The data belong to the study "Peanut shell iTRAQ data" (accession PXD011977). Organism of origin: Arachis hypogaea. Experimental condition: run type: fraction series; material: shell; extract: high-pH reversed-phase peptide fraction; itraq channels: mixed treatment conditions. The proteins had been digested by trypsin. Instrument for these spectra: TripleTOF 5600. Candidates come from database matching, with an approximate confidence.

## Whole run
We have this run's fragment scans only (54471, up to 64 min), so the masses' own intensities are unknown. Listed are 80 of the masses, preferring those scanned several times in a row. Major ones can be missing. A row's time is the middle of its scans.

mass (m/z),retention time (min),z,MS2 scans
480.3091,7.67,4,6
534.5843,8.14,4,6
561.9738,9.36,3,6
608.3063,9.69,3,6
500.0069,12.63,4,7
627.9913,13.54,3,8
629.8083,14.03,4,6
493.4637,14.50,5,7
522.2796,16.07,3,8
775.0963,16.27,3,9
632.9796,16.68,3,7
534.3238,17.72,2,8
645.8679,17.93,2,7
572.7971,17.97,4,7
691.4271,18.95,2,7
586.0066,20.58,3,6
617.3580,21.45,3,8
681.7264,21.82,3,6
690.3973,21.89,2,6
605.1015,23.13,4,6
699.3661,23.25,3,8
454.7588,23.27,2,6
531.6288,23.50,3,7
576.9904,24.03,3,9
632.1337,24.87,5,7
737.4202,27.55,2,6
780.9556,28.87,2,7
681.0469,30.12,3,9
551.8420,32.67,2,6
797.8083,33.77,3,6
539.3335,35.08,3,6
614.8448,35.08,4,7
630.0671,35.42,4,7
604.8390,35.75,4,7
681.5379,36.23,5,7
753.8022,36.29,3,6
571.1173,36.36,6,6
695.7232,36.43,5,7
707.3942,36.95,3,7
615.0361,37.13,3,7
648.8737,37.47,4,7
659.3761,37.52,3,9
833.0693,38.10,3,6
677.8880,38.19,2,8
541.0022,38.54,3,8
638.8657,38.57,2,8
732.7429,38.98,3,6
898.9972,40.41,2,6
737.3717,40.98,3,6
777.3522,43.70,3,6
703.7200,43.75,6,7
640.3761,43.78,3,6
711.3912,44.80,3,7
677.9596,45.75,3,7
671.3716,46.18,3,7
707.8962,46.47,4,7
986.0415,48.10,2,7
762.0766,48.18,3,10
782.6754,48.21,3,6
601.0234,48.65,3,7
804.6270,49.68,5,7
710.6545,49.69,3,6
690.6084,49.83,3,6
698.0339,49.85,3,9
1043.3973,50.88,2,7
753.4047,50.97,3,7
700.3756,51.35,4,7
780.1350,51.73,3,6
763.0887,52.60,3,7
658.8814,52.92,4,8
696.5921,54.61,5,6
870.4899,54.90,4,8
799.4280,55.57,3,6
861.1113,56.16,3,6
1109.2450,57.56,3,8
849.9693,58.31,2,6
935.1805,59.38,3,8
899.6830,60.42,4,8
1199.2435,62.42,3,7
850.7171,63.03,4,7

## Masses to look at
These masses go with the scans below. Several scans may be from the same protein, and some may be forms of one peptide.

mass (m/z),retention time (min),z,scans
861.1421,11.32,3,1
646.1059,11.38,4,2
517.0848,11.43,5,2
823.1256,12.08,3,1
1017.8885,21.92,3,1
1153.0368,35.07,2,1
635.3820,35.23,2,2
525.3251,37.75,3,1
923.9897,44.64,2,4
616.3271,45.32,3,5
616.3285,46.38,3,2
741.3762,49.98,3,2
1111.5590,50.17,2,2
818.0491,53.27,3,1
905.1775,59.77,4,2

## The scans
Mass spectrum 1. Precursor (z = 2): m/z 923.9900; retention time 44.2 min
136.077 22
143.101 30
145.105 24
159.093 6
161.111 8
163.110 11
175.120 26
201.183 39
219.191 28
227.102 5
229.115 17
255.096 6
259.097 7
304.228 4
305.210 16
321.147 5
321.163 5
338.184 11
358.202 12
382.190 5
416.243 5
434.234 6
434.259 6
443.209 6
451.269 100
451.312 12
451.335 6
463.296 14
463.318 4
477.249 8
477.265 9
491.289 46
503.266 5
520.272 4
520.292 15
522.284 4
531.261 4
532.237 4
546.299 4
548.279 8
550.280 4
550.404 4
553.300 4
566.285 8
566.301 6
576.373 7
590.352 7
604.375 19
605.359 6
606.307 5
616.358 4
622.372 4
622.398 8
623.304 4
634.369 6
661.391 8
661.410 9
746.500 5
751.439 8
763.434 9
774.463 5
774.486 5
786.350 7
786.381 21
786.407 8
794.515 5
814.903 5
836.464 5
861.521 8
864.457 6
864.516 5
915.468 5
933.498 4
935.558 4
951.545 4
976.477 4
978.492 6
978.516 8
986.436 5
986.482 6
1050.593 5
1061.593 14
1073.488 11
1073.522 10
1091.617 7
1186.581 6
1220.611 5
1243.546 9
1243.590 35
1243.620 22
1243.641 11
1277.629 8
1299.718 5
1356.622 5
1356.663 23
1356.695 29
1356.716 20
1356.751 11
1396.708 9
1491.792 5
Fragment matches: 451.27 y3, 491.29 b1, 1243.59 y11, 1356.70 y12, 175.12 y1, 136.08 Imm-Y, 786.38 y6, 604.38 b2, 463.30 a1, 1061.59 b7, 1073.49 y9, 338.18 y2, 1396.71 b10, 661.39 b3, 861.52 b5, 576.37 a2, 1186.58 y10, 159.09 Imm-W, 566.30 y4, 434.23 y3-NH3, 915.47 prec-NH3 2+, 774.49 b4, 1491.79 b11-H2O, 623.30 y5
Possible identities: {"[iTRAQ8plex]-WLGLSAEYGN[Deamidated]LYR": "99%"}
From: Arachin 6 (A1DZF0)

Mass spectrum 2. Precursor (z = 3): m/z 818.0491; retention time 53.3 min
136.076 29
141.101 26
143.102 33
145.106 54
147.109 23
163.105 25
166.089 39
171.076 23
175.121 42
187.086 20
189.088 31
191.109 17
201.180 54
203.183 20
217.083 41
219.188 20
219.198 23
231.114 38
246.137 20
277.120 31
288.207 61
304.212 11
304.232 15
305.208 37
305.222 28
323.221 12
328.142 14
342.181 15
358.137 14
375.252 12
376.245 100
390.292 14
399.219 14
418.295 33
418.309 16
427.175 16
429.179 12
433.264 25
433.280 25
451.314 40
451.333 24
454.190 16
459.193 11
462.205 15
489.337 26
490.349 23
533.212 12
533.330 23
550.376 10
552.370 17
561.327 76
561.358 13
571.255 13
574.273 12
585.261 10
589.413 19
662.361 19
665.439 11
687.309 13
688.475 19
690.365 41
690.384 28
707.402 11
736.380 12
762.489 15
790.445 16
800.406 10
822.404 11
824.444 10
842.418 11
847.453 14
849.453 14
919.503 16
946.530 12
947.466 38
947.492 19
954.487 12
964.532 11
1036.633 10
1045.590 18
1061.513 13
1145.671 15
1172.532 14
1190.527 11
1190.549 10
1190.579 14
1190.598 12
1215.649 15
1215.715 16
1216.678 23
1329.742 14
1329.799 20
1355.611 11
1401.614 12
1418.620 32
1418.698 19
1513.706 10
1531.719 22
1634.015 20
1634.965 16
Fragment matches: 376.25 b1, 561.33 b3, 690.37 b4, 166.09 y1, 947.47 b6, 305.21 cleaved tag, 1418.62 b11, 277.12 y2-H2O, 433.26 b2, 533.33 a3, 1531.72 b12, 1172.53 b8-H2O, 687.31 y6, 1061.51 b7, 1401.61 b11-NH3, 800.41 b5-H2O, 1513.71 b12-H2O, 1190.55 b8
Possible identities: {"[iTRAQ8plex]-AGQEQENEGGNIFSGFTSEF": "99%"}
From: Arachin 6 (A1DZF0)

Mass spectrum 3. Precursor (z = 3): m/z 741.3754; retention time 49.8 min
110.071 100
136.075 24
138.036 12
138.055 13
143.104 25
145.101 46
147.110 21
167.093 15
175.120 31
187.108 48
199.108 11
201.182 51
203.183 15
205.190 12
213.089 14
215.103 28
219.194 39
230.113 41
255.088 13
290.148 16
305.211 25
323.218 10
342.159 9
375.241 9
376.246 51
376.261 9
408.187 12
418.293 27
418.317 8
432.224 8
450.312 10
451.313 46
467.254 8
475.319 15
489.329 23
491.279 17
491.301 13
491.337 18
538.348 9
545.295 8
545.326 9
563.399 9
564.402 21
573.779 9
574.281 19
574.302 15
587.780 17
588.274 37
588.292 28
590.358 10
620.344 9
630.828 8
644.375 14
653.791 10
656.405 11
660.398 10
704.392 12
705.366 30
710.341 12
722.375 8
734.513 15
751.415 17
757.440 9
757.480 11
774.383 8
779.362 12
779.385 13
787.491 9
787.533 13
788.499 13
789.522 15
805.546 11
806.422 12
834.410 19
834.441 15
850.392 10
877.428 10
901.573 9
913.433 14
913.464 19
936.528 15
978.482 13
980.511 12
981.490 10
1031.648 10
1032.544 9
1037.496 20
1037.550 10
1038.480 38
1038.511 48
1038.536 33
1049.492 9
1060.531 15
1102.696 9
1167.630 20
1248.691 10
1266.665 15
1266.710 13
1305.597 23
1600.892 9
Fragment matches: 175.12 y1, 913.46 b6, 290.15 y2, 1060.53 b7, 978.48 y8, 779.36 y6, 850.39 y7, 1049.49 y9
Possible identities: {"[iTRAQ8plex]-SGFTSEFLAQAFQVDDR": "60%", "none of these": "40%"}
From: Arachin 6 (A1DZF0), if the peptide is right

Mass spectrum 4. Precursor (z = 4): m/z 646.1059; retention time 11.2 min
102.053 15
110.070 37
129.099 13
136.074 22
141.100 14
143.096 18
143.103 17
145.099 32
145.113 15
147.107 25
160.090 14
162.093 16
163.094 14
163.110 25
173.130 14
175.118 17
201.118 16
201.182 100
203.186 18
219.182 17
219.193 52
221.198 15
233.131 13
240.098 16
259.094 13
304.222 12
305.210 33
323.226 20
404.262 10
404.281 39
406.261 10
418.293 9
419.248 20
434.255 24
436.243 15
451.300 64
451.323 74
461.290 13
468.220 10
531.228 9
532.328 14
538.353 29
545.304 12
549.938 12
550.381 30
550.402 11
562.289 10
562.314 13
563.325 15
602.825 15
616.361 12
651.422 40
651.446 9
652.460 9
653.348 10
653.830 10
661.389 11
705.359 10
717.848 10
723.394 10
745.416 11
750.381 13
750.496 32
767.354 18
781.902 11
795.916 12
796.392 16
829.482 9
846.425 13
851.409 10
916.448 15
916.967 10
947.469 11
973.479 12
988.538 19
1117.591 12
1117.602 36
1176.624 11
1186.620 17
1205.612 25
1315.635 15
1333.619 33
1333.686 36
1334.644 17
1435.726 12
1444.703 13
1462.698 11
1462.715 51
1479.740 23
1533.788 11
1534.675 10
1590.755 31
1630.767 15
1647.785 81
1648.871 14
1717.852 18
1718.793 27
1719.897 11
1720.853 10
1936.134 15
Fragment matches: 1647.79 b12, 451.32 y1, 1462.72 b10, 1333.69 b9, 305.21 cleaved tag, 750.50 y4, 1590.76 b11, 550.38 y2, 1718.79 b13, 419.25 b1, 988.54 b6, 1186.62 b8-H2O, 102.05 Imm-E, 602.83 b8 2+, 1630.77 b12-NH3, 1315.64 b9-H2O, 916.45 b14 2+, 1444.70 b10-H2O, 1117.59 b7, 616.36 y9-NH3 2+, 851.41 b13-NH3 2+, 651.45 y3
Possible identities: {"[iTRAQ8plex]-NLRGENESEEQGAIVTVK[iTRAQ8plex]": "99%"}
From: Arachin 6 (A1DZF0)

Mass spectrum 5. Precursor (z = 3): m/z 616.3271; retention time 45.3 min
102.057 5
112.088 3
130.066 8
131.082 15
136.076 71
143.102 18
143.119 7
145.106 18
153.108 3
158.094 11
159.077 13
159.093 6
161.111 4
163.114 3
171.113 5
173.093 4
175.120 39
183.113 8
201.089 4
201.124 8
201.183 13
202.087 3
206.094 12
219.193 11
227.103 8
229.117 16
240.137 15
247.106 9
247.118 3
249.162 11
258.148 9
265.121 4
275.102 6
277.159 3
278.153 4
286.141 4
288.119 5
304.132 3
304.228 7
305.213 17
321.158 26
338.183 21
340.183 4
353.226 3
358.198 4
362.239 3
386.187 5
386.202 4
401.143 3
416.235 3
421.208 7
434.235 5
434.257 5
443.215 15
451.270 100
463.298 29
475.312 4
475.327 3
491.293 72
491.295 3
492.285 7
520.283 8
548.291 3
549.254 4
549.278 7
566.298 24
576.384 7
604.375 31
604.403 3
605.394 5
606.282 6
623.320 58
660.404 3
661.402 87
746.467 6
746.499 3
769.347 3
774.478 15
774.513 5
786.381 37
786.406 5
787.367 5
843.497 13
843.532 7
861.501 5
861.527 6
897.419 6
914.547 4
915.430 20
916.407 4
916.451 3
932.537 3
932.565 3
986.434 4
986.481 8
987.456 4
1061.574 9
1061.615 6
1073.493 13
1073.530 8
The same neutral mass as scan 1, in a different charge state. Recurring here: scan 1's b5, b7, y1, y2, y3, y4, y6 and y9.
Fragment matches: 451.27 y3, 661.40 b3, 491.29 b1, 136.08 Imm-Y, 623.32 y5, 175.12 y1, 786.38 y6, 604.38 b2, 463.30 a1, 321.16 y2-NH3, 566.30 y4, 338.18 y2, 915.43 y7, 305.21 cleaved tag, 131.08 internal SA-CO, 240.14 internal GLS-H2O, 774.48 b4, 843.50 b5-H2O, 159.08 internal SA, 1073.49 y9, 158.09 y1-NH3, 258.15 internal GLS, 1061.57 b7, 201.12 internal LS, 183.11 internal LS-H2O, 143.12 internal LG-CO, 576.38 a2, 549.28 y4-NH3, 897.42 y7-H2O, 606.28 y5-NH3, 159.09 Imm-W, 434.24 y3-NH3, 288.12 internal SAE, 861.50 b5, 171.11 internal LG, 102.06 Imm-E, 914.55 b6-H2O, 173.09 internal AE-CO, 201.09 internal AE, 286.14 internal GN[Deamidated]L, 112.09 Imm-R-NH3, 932.54 b6, 769.35 y6-NH3
Possible identities: {"[iTRAQ8plex]-WLGLSAEYGN[Deamidated]LYR": "99%"}
From: Arachin 6 (A1DZF0)

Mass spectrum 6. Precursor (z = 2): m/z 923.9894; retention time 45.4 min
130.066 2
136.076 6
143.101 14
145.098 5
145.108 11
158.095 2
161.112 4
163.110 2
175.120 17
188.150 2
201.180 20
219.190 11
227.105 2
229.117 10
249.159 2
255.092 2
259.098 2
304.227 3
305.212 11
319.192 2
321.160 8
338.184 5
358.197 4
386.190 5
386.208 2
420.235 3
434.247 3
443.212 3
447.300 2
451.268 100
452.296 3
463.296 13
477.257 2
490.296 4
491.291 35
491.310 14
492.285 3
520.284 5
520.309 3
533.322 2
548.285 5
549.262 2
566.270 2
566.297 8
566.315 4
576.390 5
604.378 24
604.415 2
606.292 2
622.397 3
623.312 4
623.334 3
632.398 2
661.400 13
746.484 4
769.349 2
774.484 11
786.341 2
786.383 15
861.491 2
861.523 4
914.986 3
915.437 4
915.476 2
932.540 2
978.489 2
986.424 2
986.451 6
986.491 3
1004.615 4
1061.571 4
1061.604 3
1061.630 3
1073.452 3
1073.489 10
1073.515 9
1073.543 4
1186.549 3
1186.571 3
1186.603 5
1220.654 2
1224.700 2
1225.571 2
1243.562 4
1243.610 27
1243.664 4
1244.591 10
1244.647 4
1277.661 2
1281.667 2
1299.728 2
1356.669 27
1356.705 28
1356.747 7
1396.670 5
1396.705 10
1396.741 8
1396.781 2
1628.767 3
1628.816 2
Same precursor as scan 1. Shared peaks include scan 1's y3, y4, y5, y6, y9, y10, y11 and y12.
Fragment matches: 451.27 y3, 491.29 b1, 1243.61 y11, 1356.67 y12, 604.38 b2, 175.12 y1, 786.38 y6, 463.30 a1, 661.40 b3, 774.48 b4, 305.21 cleaved tag, 1396.71 b10, 1073.49 y9, 229.12 internal N[Deamidated]L, 321.16 y2-NH3, 566.30 y4, 136.08 Imm-Y, 986.45 y8, 338.18 y2, 576.39 a2, 548.29 y4-H2O, 861.52 b5, 746.48 a4, 915.44 y7, 623.31 y5, 434.25 y3-NH3, 914.99 prec-H2O 2+, 1061.60 b7, 1186.57 y10, 158.10 y1-NH3, 606.29 y5-NH3, 1281.67 b9, 549.26 y4-NH3, 932.54 b6, 769.35 y6-NH3, 1225.57 y11-H2O, 915.48 prec-NH3 2+
Possible identities: {"[iTRAQ8plex]-WLGLSAEYGN[Deamidated]LYR": "99%"}
From: Arachin 6 (A1DZF0)

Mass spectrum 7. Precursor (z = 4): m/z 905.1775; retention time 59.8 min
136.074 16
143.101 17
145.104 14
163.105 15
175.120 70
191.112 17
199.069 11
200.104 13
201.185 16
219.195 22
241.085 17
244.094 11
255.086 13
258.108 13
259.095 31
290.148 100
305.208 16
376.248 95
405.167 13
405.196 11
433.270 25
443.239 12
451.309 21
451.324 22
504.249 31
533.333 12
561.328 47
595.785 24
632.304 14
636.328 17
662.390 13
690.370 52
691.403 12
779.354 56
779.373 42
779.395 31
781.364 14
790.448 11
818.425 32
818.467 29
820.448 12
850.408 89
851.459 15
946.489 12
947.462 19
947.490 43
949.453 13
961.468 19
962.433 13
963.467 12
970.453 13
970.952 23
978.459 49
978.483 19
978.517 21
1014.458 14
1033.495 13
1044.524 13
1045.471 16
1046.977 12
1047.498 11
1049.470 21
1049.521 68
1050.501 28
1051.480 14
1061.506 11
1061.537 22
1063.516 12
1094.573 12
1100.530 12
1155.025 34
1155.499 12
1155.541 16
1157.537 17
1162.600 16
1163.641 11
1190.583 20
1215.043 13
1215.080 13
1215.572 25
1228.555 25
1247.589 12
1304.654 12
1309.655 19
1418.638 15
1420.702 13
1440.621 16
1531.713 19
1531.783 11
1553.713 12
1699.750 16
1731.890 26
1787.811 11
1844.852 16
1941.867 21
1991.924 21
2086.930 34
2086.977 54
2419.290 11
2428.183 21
Fragment matches: -
Possible identities: no peptide assigned

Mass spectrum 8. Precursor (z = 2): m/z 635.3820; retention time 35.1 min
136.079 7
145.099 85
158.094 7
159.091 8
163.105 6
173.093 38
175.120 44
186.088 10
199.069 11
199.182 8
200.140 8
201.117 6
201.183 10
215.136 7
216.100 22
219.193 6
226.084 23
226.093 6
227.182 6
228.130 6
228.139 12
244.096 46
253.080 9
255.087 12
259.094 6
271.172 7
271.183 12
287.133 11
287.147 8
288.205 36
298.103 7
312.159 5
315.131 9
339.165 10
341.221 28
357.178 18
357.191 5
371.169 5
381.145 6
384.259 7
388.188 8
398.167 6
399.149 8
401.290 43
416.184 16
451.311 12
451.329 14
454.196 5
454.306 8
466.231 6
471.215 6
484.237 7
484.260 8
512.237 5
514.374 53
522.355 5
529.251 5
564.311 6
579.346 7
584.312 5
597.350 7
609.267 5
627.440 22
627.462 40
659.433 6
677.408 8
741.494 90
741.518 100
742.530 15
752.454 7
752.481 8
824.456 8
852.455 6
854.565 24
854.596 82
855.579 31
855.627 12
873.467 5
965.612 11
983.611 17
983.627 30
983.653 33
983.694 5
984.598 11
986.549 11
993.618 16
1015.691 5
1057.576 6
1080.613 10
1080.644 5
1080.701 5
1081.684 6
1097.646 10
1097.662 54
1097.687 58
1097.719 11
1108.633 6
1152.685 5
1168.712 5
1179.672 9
Fragment matches: 741.49 y6, 145.10 a2, 854.60 y7, 1097.66 y9, 514.37 y4, 244.10 internal NE, 175.12 y1, 401.29 y3, 627.46 y5, 173.09 b2, 288.21 y2, 983.63 y8, 341.22 internal LNL, 226.08 internal NE-H2O, 216.10 internal NE-CO, 357.18 internal NEL, 416.18 b4, 287.13 b3, 965.61 y8-H2O, 186.09 internal AN, 339.17 internal NEL-H2O, 315.13 internal ANE, 399.15 b4-NH3, 388.19 a4, 454.31 internal LNLL, 158.09 y1-NH3, 271.17 y2-NH3, 384.26 y3-NH3, 852.46 b8-NH3, 398.17 b4-H2O, 512.24 b5-NH3, 1080.64 y9-NH3, 529.25 b5, 1168.71 y10
Possible identities: {"TANELNLLILR": "99%"}
From: Arachin 6 (A1DZF0)

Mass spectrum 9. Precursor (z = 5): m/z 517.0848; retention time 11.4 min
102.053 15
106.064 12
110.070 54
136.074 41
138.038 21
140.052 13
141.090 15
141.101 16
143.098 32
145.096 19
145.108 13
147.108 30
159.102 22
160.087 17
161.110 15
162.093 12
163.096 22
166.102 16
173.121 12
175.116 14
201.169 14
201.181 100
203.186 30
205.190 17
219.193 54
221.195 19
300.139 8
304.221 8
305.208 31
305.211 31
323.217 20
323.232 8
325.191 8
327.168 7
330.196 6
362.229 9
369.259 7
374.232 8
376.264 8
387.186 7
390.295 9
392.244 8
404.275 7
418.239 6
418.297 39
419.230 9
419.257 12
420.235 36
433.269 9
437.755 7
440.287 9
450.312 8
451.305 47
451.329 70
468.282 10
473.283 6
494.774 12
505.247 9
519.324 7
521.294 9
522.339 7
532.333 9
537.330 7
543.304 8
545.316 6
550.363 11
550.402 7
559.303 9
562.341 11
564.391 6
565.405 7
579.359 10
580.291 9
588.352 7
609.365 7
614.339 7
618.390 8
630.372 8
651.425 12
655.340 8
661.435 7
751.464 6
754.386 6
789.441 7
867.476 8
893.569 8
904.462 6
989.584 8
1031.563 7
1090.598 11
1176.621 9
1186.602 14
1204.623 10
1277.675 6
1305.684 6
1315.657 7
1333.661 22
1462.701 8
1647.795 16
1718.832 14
The same neutral mass as scan 4, at another charge and at about the same time. The peaks in common include scan 4's b1, b9, b10 and b12.
Fragment matches: 305.21 cleaved tag, 1333.66 b9, 1647.80 b12, 102.05 Imm-E, 1718.83 b13, 1186.60 b8-H2O, 419.26 b1, 494.77 b6 2+, 651.43 y3, 1204.62 b8, 559.30 b7 2+, 532.33 b2, 1176.62 a8, 1462.70 b10, 437.76 b5 2+, 1315.66 b9-H2O
Possible identities: {"[iTRAQ8plex]-NLRGENESEEQGAIVTVK[iTRAQ8plex]": "90%"}
From: Arachin 6 (A1DZF0)

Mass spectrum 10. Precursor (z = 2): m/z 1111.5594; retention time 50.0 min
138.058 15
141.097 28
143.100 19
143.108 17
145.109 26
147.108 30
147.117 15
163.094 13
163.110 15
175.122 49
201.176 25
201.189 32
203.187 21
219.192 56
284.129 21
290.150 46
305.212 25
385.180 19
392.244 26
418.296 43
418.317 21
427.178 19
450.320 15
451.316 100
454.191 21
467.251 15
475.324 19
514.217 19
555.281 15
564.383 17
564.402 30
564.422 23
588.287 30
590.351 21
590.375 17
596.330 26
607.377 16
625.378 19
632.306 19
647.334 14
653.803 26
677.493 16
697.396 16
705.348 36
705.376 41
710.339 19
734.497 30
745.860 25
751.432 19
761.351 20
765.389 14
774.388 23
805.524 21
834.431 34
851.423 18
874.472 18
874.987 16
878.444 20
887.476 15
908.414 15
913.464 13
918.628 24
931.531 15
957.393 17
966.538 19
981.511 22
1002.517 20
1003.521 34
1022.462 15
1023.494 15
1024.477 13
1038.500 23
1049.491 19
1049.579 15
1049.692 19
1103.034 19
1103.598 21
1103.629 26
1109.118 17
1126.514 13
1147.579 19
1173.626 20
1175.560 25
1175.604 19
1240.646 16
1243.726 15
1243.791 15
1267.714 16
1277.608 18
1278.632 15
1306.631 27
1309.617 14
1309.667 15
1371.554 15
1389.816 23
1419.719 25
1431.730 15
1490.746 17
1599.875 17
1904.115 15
Fragment matches: 175.12 y1, 290.15 y2, 392.24 b1, 596.33 b3, 1173.63 b8, 761.35 y6-H2O, 878.44 y15-H2O 2+, 1049.49 y9, 632.31 y5, 1103.03 prec-NH3 2+, 697.40 b4, 1309.67 y11, 913.46 b6
Possible identities: {"[iTRAQ8plex]-SGFTSEFLAQAFQVDDR": "75%", "none of these": "25%"}
From: Arachin 6 (A1DZF0), if the peptide is right

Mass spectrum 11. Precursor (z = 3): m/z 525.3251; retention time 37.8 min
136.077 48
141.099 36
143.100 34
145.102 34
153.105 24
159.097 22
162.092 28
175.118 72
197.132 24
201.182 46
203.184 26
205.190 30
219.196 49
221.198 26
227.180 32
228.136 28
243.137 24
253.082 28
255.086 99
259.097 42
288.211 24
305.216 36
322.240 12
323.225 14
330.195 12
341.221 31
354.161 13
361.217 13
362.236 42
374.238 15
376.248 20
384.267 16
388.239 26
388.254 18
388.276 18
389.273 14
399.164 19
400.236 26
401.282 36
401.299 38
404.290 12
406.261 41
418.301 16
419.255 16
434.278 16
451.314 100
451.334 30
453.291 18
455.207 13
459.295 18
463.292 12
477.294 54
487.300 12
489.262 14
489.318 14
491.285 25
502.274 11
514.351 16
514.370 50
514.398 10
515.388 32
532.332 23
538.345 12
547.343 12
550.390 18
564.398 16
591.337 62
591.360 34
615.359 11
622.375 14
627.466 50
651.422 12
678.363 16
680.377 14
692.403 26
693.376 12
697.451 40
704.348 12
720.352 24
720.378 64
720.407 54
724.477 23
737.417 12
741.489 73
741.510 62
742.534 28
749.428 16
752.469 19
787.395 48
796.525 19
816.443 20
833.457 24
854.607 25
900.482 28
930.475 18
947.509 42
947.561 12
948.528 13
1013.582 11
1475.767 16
Relative to scan 8, the neutral mass is about 304.20 Da heavier. Shared peaks include that scan's y1, y3, y4, y5 and y6. Shifted by that mass: that scan's b2 to 477.29, b3 to 591.34, b4 to 720.38, b5 to 833.46.
Fragment matches: 741.49 y6, 175.12 y1, 720.38 b4, 591.34 b3, 477.29 b2, 627.47 y5, 514.37 y4, 947.51 b6, 406.26 b1, 401.28 y3, 833.46 b5, 724.48 y6-NH3, 816.44 b5-NH3, 930.48 b6-NH3, 459.30 b2-H2O, 384.27 y3-NH3
Possible identities: {"[iTRAQ8plex]-TANELNLLILR": "99%"}
From: Arachin 6 (A1DZF0)

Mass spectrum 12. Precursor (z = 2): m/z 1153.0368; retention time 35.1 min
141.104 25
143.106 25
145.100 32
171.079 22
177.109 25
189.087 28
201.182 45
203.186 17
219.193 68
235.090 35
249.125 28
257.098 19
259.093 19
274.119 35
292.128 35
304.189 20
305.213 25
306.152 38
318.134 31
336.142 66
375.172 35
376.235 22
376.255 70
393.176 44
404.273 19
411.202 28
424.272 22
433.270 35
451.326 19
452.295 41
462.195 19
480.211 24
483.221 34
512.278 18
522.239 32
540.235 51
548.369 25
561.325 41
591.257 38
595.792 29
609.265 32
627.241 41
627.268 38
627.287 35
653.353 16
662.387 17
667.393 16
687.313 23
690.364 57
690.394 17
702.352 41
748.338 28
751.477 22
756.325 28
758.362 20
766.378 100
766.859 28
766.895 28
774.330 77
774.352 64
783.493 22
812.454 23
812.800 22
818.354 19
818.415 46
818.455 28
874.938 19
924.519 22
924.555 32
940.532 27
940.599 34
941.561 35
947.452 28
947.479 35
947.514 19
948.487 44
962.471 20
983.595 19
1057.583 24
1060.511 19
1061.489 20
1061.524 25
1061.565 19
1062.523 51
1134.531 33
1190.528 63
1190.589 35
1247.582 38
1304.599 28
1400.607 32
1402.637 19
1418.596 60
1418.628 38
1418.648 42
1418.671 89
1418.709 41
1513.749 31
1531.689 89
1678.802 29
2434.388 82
Compared with scan 2, this peptide measures about 147.07 Da lighter. The peaks in common include that scan's b1, b2, b3, b4, b6, b7 and b11. Moved by the same mass: scan 2's y6 to 540.24 (y5 here).
Fragment matches: 774.33 y7, 376.26 b1, 336.14 y3, 690.36 b4, 540.24 y5, 818.42 b5, 393.18 internal SGFT, 1418.65 b11, 561.33 b3, 627.27 y6, 1247.58 b9, 947.48 b6, 235.09 y2, 274.12 internal FSG-H2O, 433.27 b2, 292.13 internal FSG, 1400.61 b11-H2O, 318.13 y3-H2O, 1678.80 b13, 1304.60 b10, 756.33 y7-H2O, 1061.52 b7, 305.21 cleaved tag
Possible identities: {"[iTRAQ8plex]-AGQEQENEGGNIFSGFTSE": "99%"}
From: Arachin 6 (A1DZF0)

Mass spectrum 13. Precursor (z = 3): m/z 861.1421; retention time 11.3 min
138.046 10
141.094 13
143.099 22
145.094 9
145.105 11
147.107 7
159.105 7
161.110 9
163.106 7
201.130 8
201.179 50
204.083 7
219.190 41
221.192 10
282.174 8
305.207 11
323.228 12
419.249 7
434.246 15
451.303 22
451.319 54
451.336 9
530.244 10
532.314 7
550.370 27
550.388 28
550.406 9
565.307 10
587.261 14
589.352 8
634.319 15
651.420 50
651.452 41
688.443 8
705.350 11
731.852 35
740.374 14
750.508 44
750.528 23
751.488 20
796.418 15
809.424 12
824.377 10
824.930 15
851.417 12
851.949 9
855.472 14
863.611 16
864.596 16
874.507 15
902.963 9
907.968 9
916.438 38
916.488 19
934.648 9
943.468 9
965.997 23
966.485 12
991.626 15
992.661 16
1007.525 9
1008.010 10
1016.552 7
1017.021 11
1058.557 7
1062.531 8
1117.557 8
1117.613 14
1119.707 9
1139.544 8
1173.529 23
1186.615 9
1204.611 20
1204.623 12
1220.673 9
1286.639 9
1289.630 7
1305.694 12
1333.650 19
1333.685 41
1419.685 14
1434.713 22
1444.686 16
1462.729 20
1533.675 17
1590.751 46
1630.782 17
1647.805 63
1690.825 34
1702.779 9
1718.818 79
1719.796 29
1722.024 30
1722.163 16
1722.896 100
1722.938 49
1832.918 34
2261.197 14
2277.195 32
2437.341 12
Same neutral mass as scan 4, at another charge and at about the same time. Recurring here: scan 4's b7, b10, b11, b12, b13, y1, y2 and y4.
Fragment matches: 1718.82 b13, 1647.81 b12, 451.32 y1, 1590.75 b11, 750.51 y4, 731.85 b10 2+, 1690.83 a13, 550.39 y2, 966.00 b15 2+, 1434.71 a10, 1462.73 b10, 1333.65 b9, 1630.78 b12-NH3, 1444.69 b10-H2O, 874.51 b5, 991.63 y7, 855.47 prec-NH3 3+, 1117.61 b7, 1204.62 b8, 851.42 b13-NH3 2+, 1017.02 y16-NH3 2+, 1008.01 b16-NH3 2+, 1007.53 b16-H2O 2+, 1119.71 y8, 1186.62 b8-H2O, 688.44 b3, 419.25 b1, 1016.55 y16-H2O 2+
Possible identities: {"[iTRAQ8plex]-NLRGENESEEQGAIVTVK[iTRAQ8plex]": "99%"}
From: Arachin 6 (A1DZF0)

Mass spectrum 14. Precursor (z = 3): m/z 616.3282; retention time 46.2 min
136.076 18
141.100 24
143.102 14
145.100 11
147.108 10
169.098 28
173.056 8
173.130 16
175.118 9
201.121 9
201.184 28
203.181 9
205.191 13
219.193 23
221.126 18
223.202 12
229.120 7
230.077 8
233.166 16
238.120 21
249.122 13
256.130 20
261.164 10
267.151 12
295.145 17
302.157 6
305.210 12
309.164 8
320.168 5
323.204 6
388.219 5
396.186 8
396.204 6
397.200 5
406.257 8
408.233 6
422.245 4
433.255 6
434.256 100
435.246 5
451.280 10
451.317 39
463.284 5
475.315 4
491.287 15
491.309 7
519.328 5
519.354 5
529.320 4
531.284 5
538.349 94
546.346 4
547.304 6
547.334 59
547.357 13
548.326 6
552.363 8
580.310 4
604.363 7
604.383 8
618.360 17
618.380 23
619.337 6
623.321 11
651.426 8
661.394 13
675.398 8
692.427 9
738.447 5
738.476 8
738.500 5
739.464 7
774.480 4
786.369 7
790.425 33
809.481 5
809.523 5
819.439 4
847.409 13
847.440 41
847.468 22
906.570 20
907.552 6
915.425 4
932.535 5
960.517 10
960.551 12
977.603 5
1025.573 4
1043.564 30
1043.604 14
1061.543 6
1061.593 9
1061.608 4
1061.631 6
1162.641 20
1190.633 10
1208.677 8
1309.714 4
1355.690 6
Same neutral mass as scan 6, in a different charge state. Shared peaks include scan 6's b3, b4, b6, b7, y1, y5, y6 and y7.
Fragment matches: 1043.56 b7-H2O, 136.08 Imm-Y, 491.29 b1, 661.39 b3, 305.21 cleaved tag, 623.32 y5, 175.12 y1, 1061.59 b7, 604.38 b2, 786.37 y6, 433.26 y3-H2O, 320.17 y2-H2O, 932.54 b6, 915.43 y7, 774.48 b4
Possible identities: {"[iTRAQ8plex]-WLGLSAEYGN[Deamidated]LYR": "70%", "none of these": "30%"}
From: Arachin 6 (A1DZF0), if the peptide is right

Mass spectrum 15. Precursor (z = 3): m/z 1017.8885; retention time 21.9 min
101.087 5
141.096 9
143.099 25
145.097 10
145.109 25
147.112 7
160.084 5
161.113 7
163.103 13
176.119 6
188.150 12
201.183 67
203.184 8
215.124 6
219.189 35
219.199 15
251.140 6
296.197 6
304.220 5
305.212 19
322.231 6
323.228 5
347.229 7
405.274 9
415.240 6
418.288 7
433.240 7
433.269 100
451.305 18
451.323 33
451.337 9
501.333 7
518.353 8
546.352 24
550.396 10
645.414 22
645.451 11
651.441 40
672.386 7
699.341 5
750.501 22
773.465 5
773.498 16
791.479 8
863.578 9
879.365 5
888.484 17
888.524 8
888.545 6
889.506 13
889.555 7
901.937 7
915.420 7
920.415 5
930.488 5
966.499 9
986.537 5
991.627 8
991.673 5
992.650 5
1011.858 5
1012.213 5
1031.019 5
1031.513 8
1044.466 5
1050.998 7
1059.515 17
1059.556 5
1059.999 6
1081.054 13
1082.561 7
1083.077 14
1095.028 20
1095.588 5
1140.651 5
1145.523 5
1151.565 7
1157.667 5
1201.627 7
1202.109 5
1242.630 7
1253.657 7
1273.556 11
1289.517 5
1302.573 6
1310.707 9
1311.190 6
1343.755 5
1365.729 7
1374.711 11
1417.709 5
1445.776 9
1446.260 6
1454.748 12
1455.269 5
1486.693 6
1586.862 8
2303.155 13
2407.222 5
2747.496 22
Fragment matches: 433.27 b1, 651.44 y3, 451.32 y1, 546.35 b2, 645.41 b3, 750.50 y4, 1095.03 b17 2+, 305.21 cleaved tag, 1059.52 b16 2+, 773.50 b4, 550.40 y2, 863.58 y5, 405.27 a1, 966.50 b14 2+, 888.52 b5, 1031.51 b15 2+ isotope, 1586.86 b11, 518.35 a2, 991.63 y7, 1082.56 y17 2+, 1151.57 b18 2+, 1253.66 y20 2+, 672.39 b9 2+, 1051.00 b16-NH3 2+, 1242.63 b20-H2O 2+, 1012.21 prec-NH3 3+, 2407.22 y19, 1031.02 b15 2+, 1140.65 b7-NH3, 1343.76 b9
Possible identities: {"[iTRAQ8plex]-QIVQN[Deamidated]LRGENESEEEGAIVTVK[iTRAQ8plex]": "85%", "[iTRAQ8plex]-QIVQ[Deamidated]NLRGENESEEEGAIVTVK[iTRAQ8plex]": "15%"}
Too few site-determining ions to place the modification firmly.
From: Arachin 6 (A1DZF0) (or a close relative)

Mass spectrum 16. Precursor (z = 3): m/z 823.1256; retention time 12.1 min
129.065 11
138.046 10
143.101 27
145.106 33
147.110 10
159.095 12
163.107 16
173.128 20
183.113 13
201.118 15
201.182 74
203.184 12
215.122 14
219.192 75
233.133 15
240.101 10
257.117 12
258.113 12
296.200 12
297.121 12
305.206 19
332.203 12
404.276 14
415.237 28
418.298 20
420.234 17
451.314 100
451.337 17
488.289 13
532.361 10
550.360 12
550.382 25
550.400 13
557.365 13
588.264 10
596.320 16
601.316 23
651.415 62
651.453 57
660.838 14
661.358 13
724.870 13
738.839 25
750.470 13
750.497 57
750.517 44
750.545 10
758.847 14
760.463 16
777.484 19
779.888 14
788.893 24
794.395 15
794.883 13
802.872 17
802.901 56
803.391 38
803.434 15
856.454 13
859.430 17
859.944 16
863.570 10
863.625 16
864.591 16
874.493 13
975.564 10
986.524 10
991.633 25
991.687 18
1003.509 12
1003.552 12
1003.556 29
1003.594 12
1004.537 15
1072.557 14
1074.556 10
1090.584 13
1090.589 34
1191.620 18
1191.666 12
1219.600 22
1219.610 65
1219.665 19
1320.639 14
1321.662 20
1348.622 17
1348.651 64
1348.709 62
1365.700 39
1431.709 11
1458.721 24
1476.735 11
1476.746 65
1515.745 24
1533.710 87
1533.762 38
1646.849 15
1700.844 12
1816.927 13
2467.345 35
Relative to scan 9, the neutral mass is about 114.03 Da lighter. Moved by the same mass: scan 9's b2 to 418.30 (b1 here), b8 to 1090.58 (b7 here), b9 to 1219.61 (b8 here), b10 to 1348.65 (b9 here), b12 to 1533.76 (b11 here).
Fragment matches: 451.31 y1, 1219.61 b8, 1348.65 b9, 750.50 y4, 802.90 b12 2+, 1533.76 b11, 2467.35 prec, 991.63 y7, 550.38 y2, 1458.72 b10-H2O, 1515.75 b11-H2O, 601.32 b8-H2O 2+, 418.30 b1, 1191.62 a8, 859.43 b13 2+, 760.46 b4, 794.40 b12-NH3 2+, 758.85 b11-NH3 2+, 1072.56 b7-H2O, 1090.58 b7, 557.37 b2-NH3, 1816.93 b14, 874.49 b5, 1700.84 b13-NH3, 1003.55 b6, 1476.74 b10, 986.52 b6-NH3, 863.57 y5
Possible identities: {"[iTRAQ8plex]-LRGENESEEQGAIVTVK[iTRAQ8plex]": "99%"}
From: Arachin 6 (A1DZF0)

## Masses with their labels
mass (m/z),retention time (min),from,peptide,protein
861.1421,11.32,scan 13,[iTRAQ8plex]-NLRGENESEEQGAIVTVK[iTRAQ8plex],Arachin 6 (A1DZF0)
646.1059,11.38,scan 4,[iTRAQ8plex]-NLRGENESEEQGAIVTVK[iTRAQ8plex],Arachin 6 (A1DZF0)
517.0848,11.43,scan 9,[iTRAQ8plex]-NLRGENESEEQGAIVTVK[iTRAQ8plex],Arachin 6 (A1DZF0)
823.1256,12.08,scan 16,[iTRAQ8plex]-LRGENESEEQGAIVTVK[iTRAQ8plex],Arachin 6 (A1DZF0)
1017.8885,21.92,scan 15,[iTRAQ8plex]-QIVQN[Deamidated]LRGENESEEEGAIVTVK[iTRAQ8plex] (site uncertain),Arachin 6 (A1DZF0) (or a close relative)
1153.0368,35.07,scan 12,[iTRAQ8plex]-AGQEQENEGGNIFSGFTSE,Arachin 6 (A1DZF0)
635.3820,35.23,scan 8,TANELNLLILR,Arachin 6 (A1DZF0)
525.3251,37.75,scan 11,[iTRAQ8plex]-TANELNLLILR,Arachin 6 (A1DZF0)
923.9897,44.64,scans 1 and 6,[iTRAQ8plex]-WLGLSAEYGN[Deamidated]LYR,Arachin 6 (A1DZF0)
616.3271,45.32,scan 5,[iTRAQ8plex]-WLGLSAEYGN[Deamidated]LYR,Arachin 6 (A1DZF0)
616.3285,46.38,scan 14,[iTRAQ8plex]-WLGLSAEYGN[Deamidated]LYR (uncertain),"Arachin 6 (A1DZF0), if the peptide is right"
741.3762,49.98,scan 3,[iTRAQ8plex]-SGFTSEFLAQAFQVDDR (uncertain),"Arachin 6 (A1DZF0), if the peptide is right"
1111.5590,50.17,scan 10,[iTRAQ8plex]-SGFTSEFLAQAFQVDDR (uncertain),"Arachin 6 (A1DZF0), if the peptide is right"
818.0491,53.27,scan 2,[iTRAQ8plex]-AGQEQENEGGNIFSGFTSEF,Arachin 6 (A1DZF0)
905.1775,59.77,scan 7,unknown,-

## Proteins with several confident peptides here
- Scans 1, 2, 4, 5, 6, 8, 9, 11, 12, 13, 15 and 16: 7 peptides of Arachin 6 (A1DZF0). These scans cover residues 249-268, 279-300 and 377-400 of its 529 residues. 1 of the peptides could also come from a close relative. Scans 3, 10 and 14 may belong here too.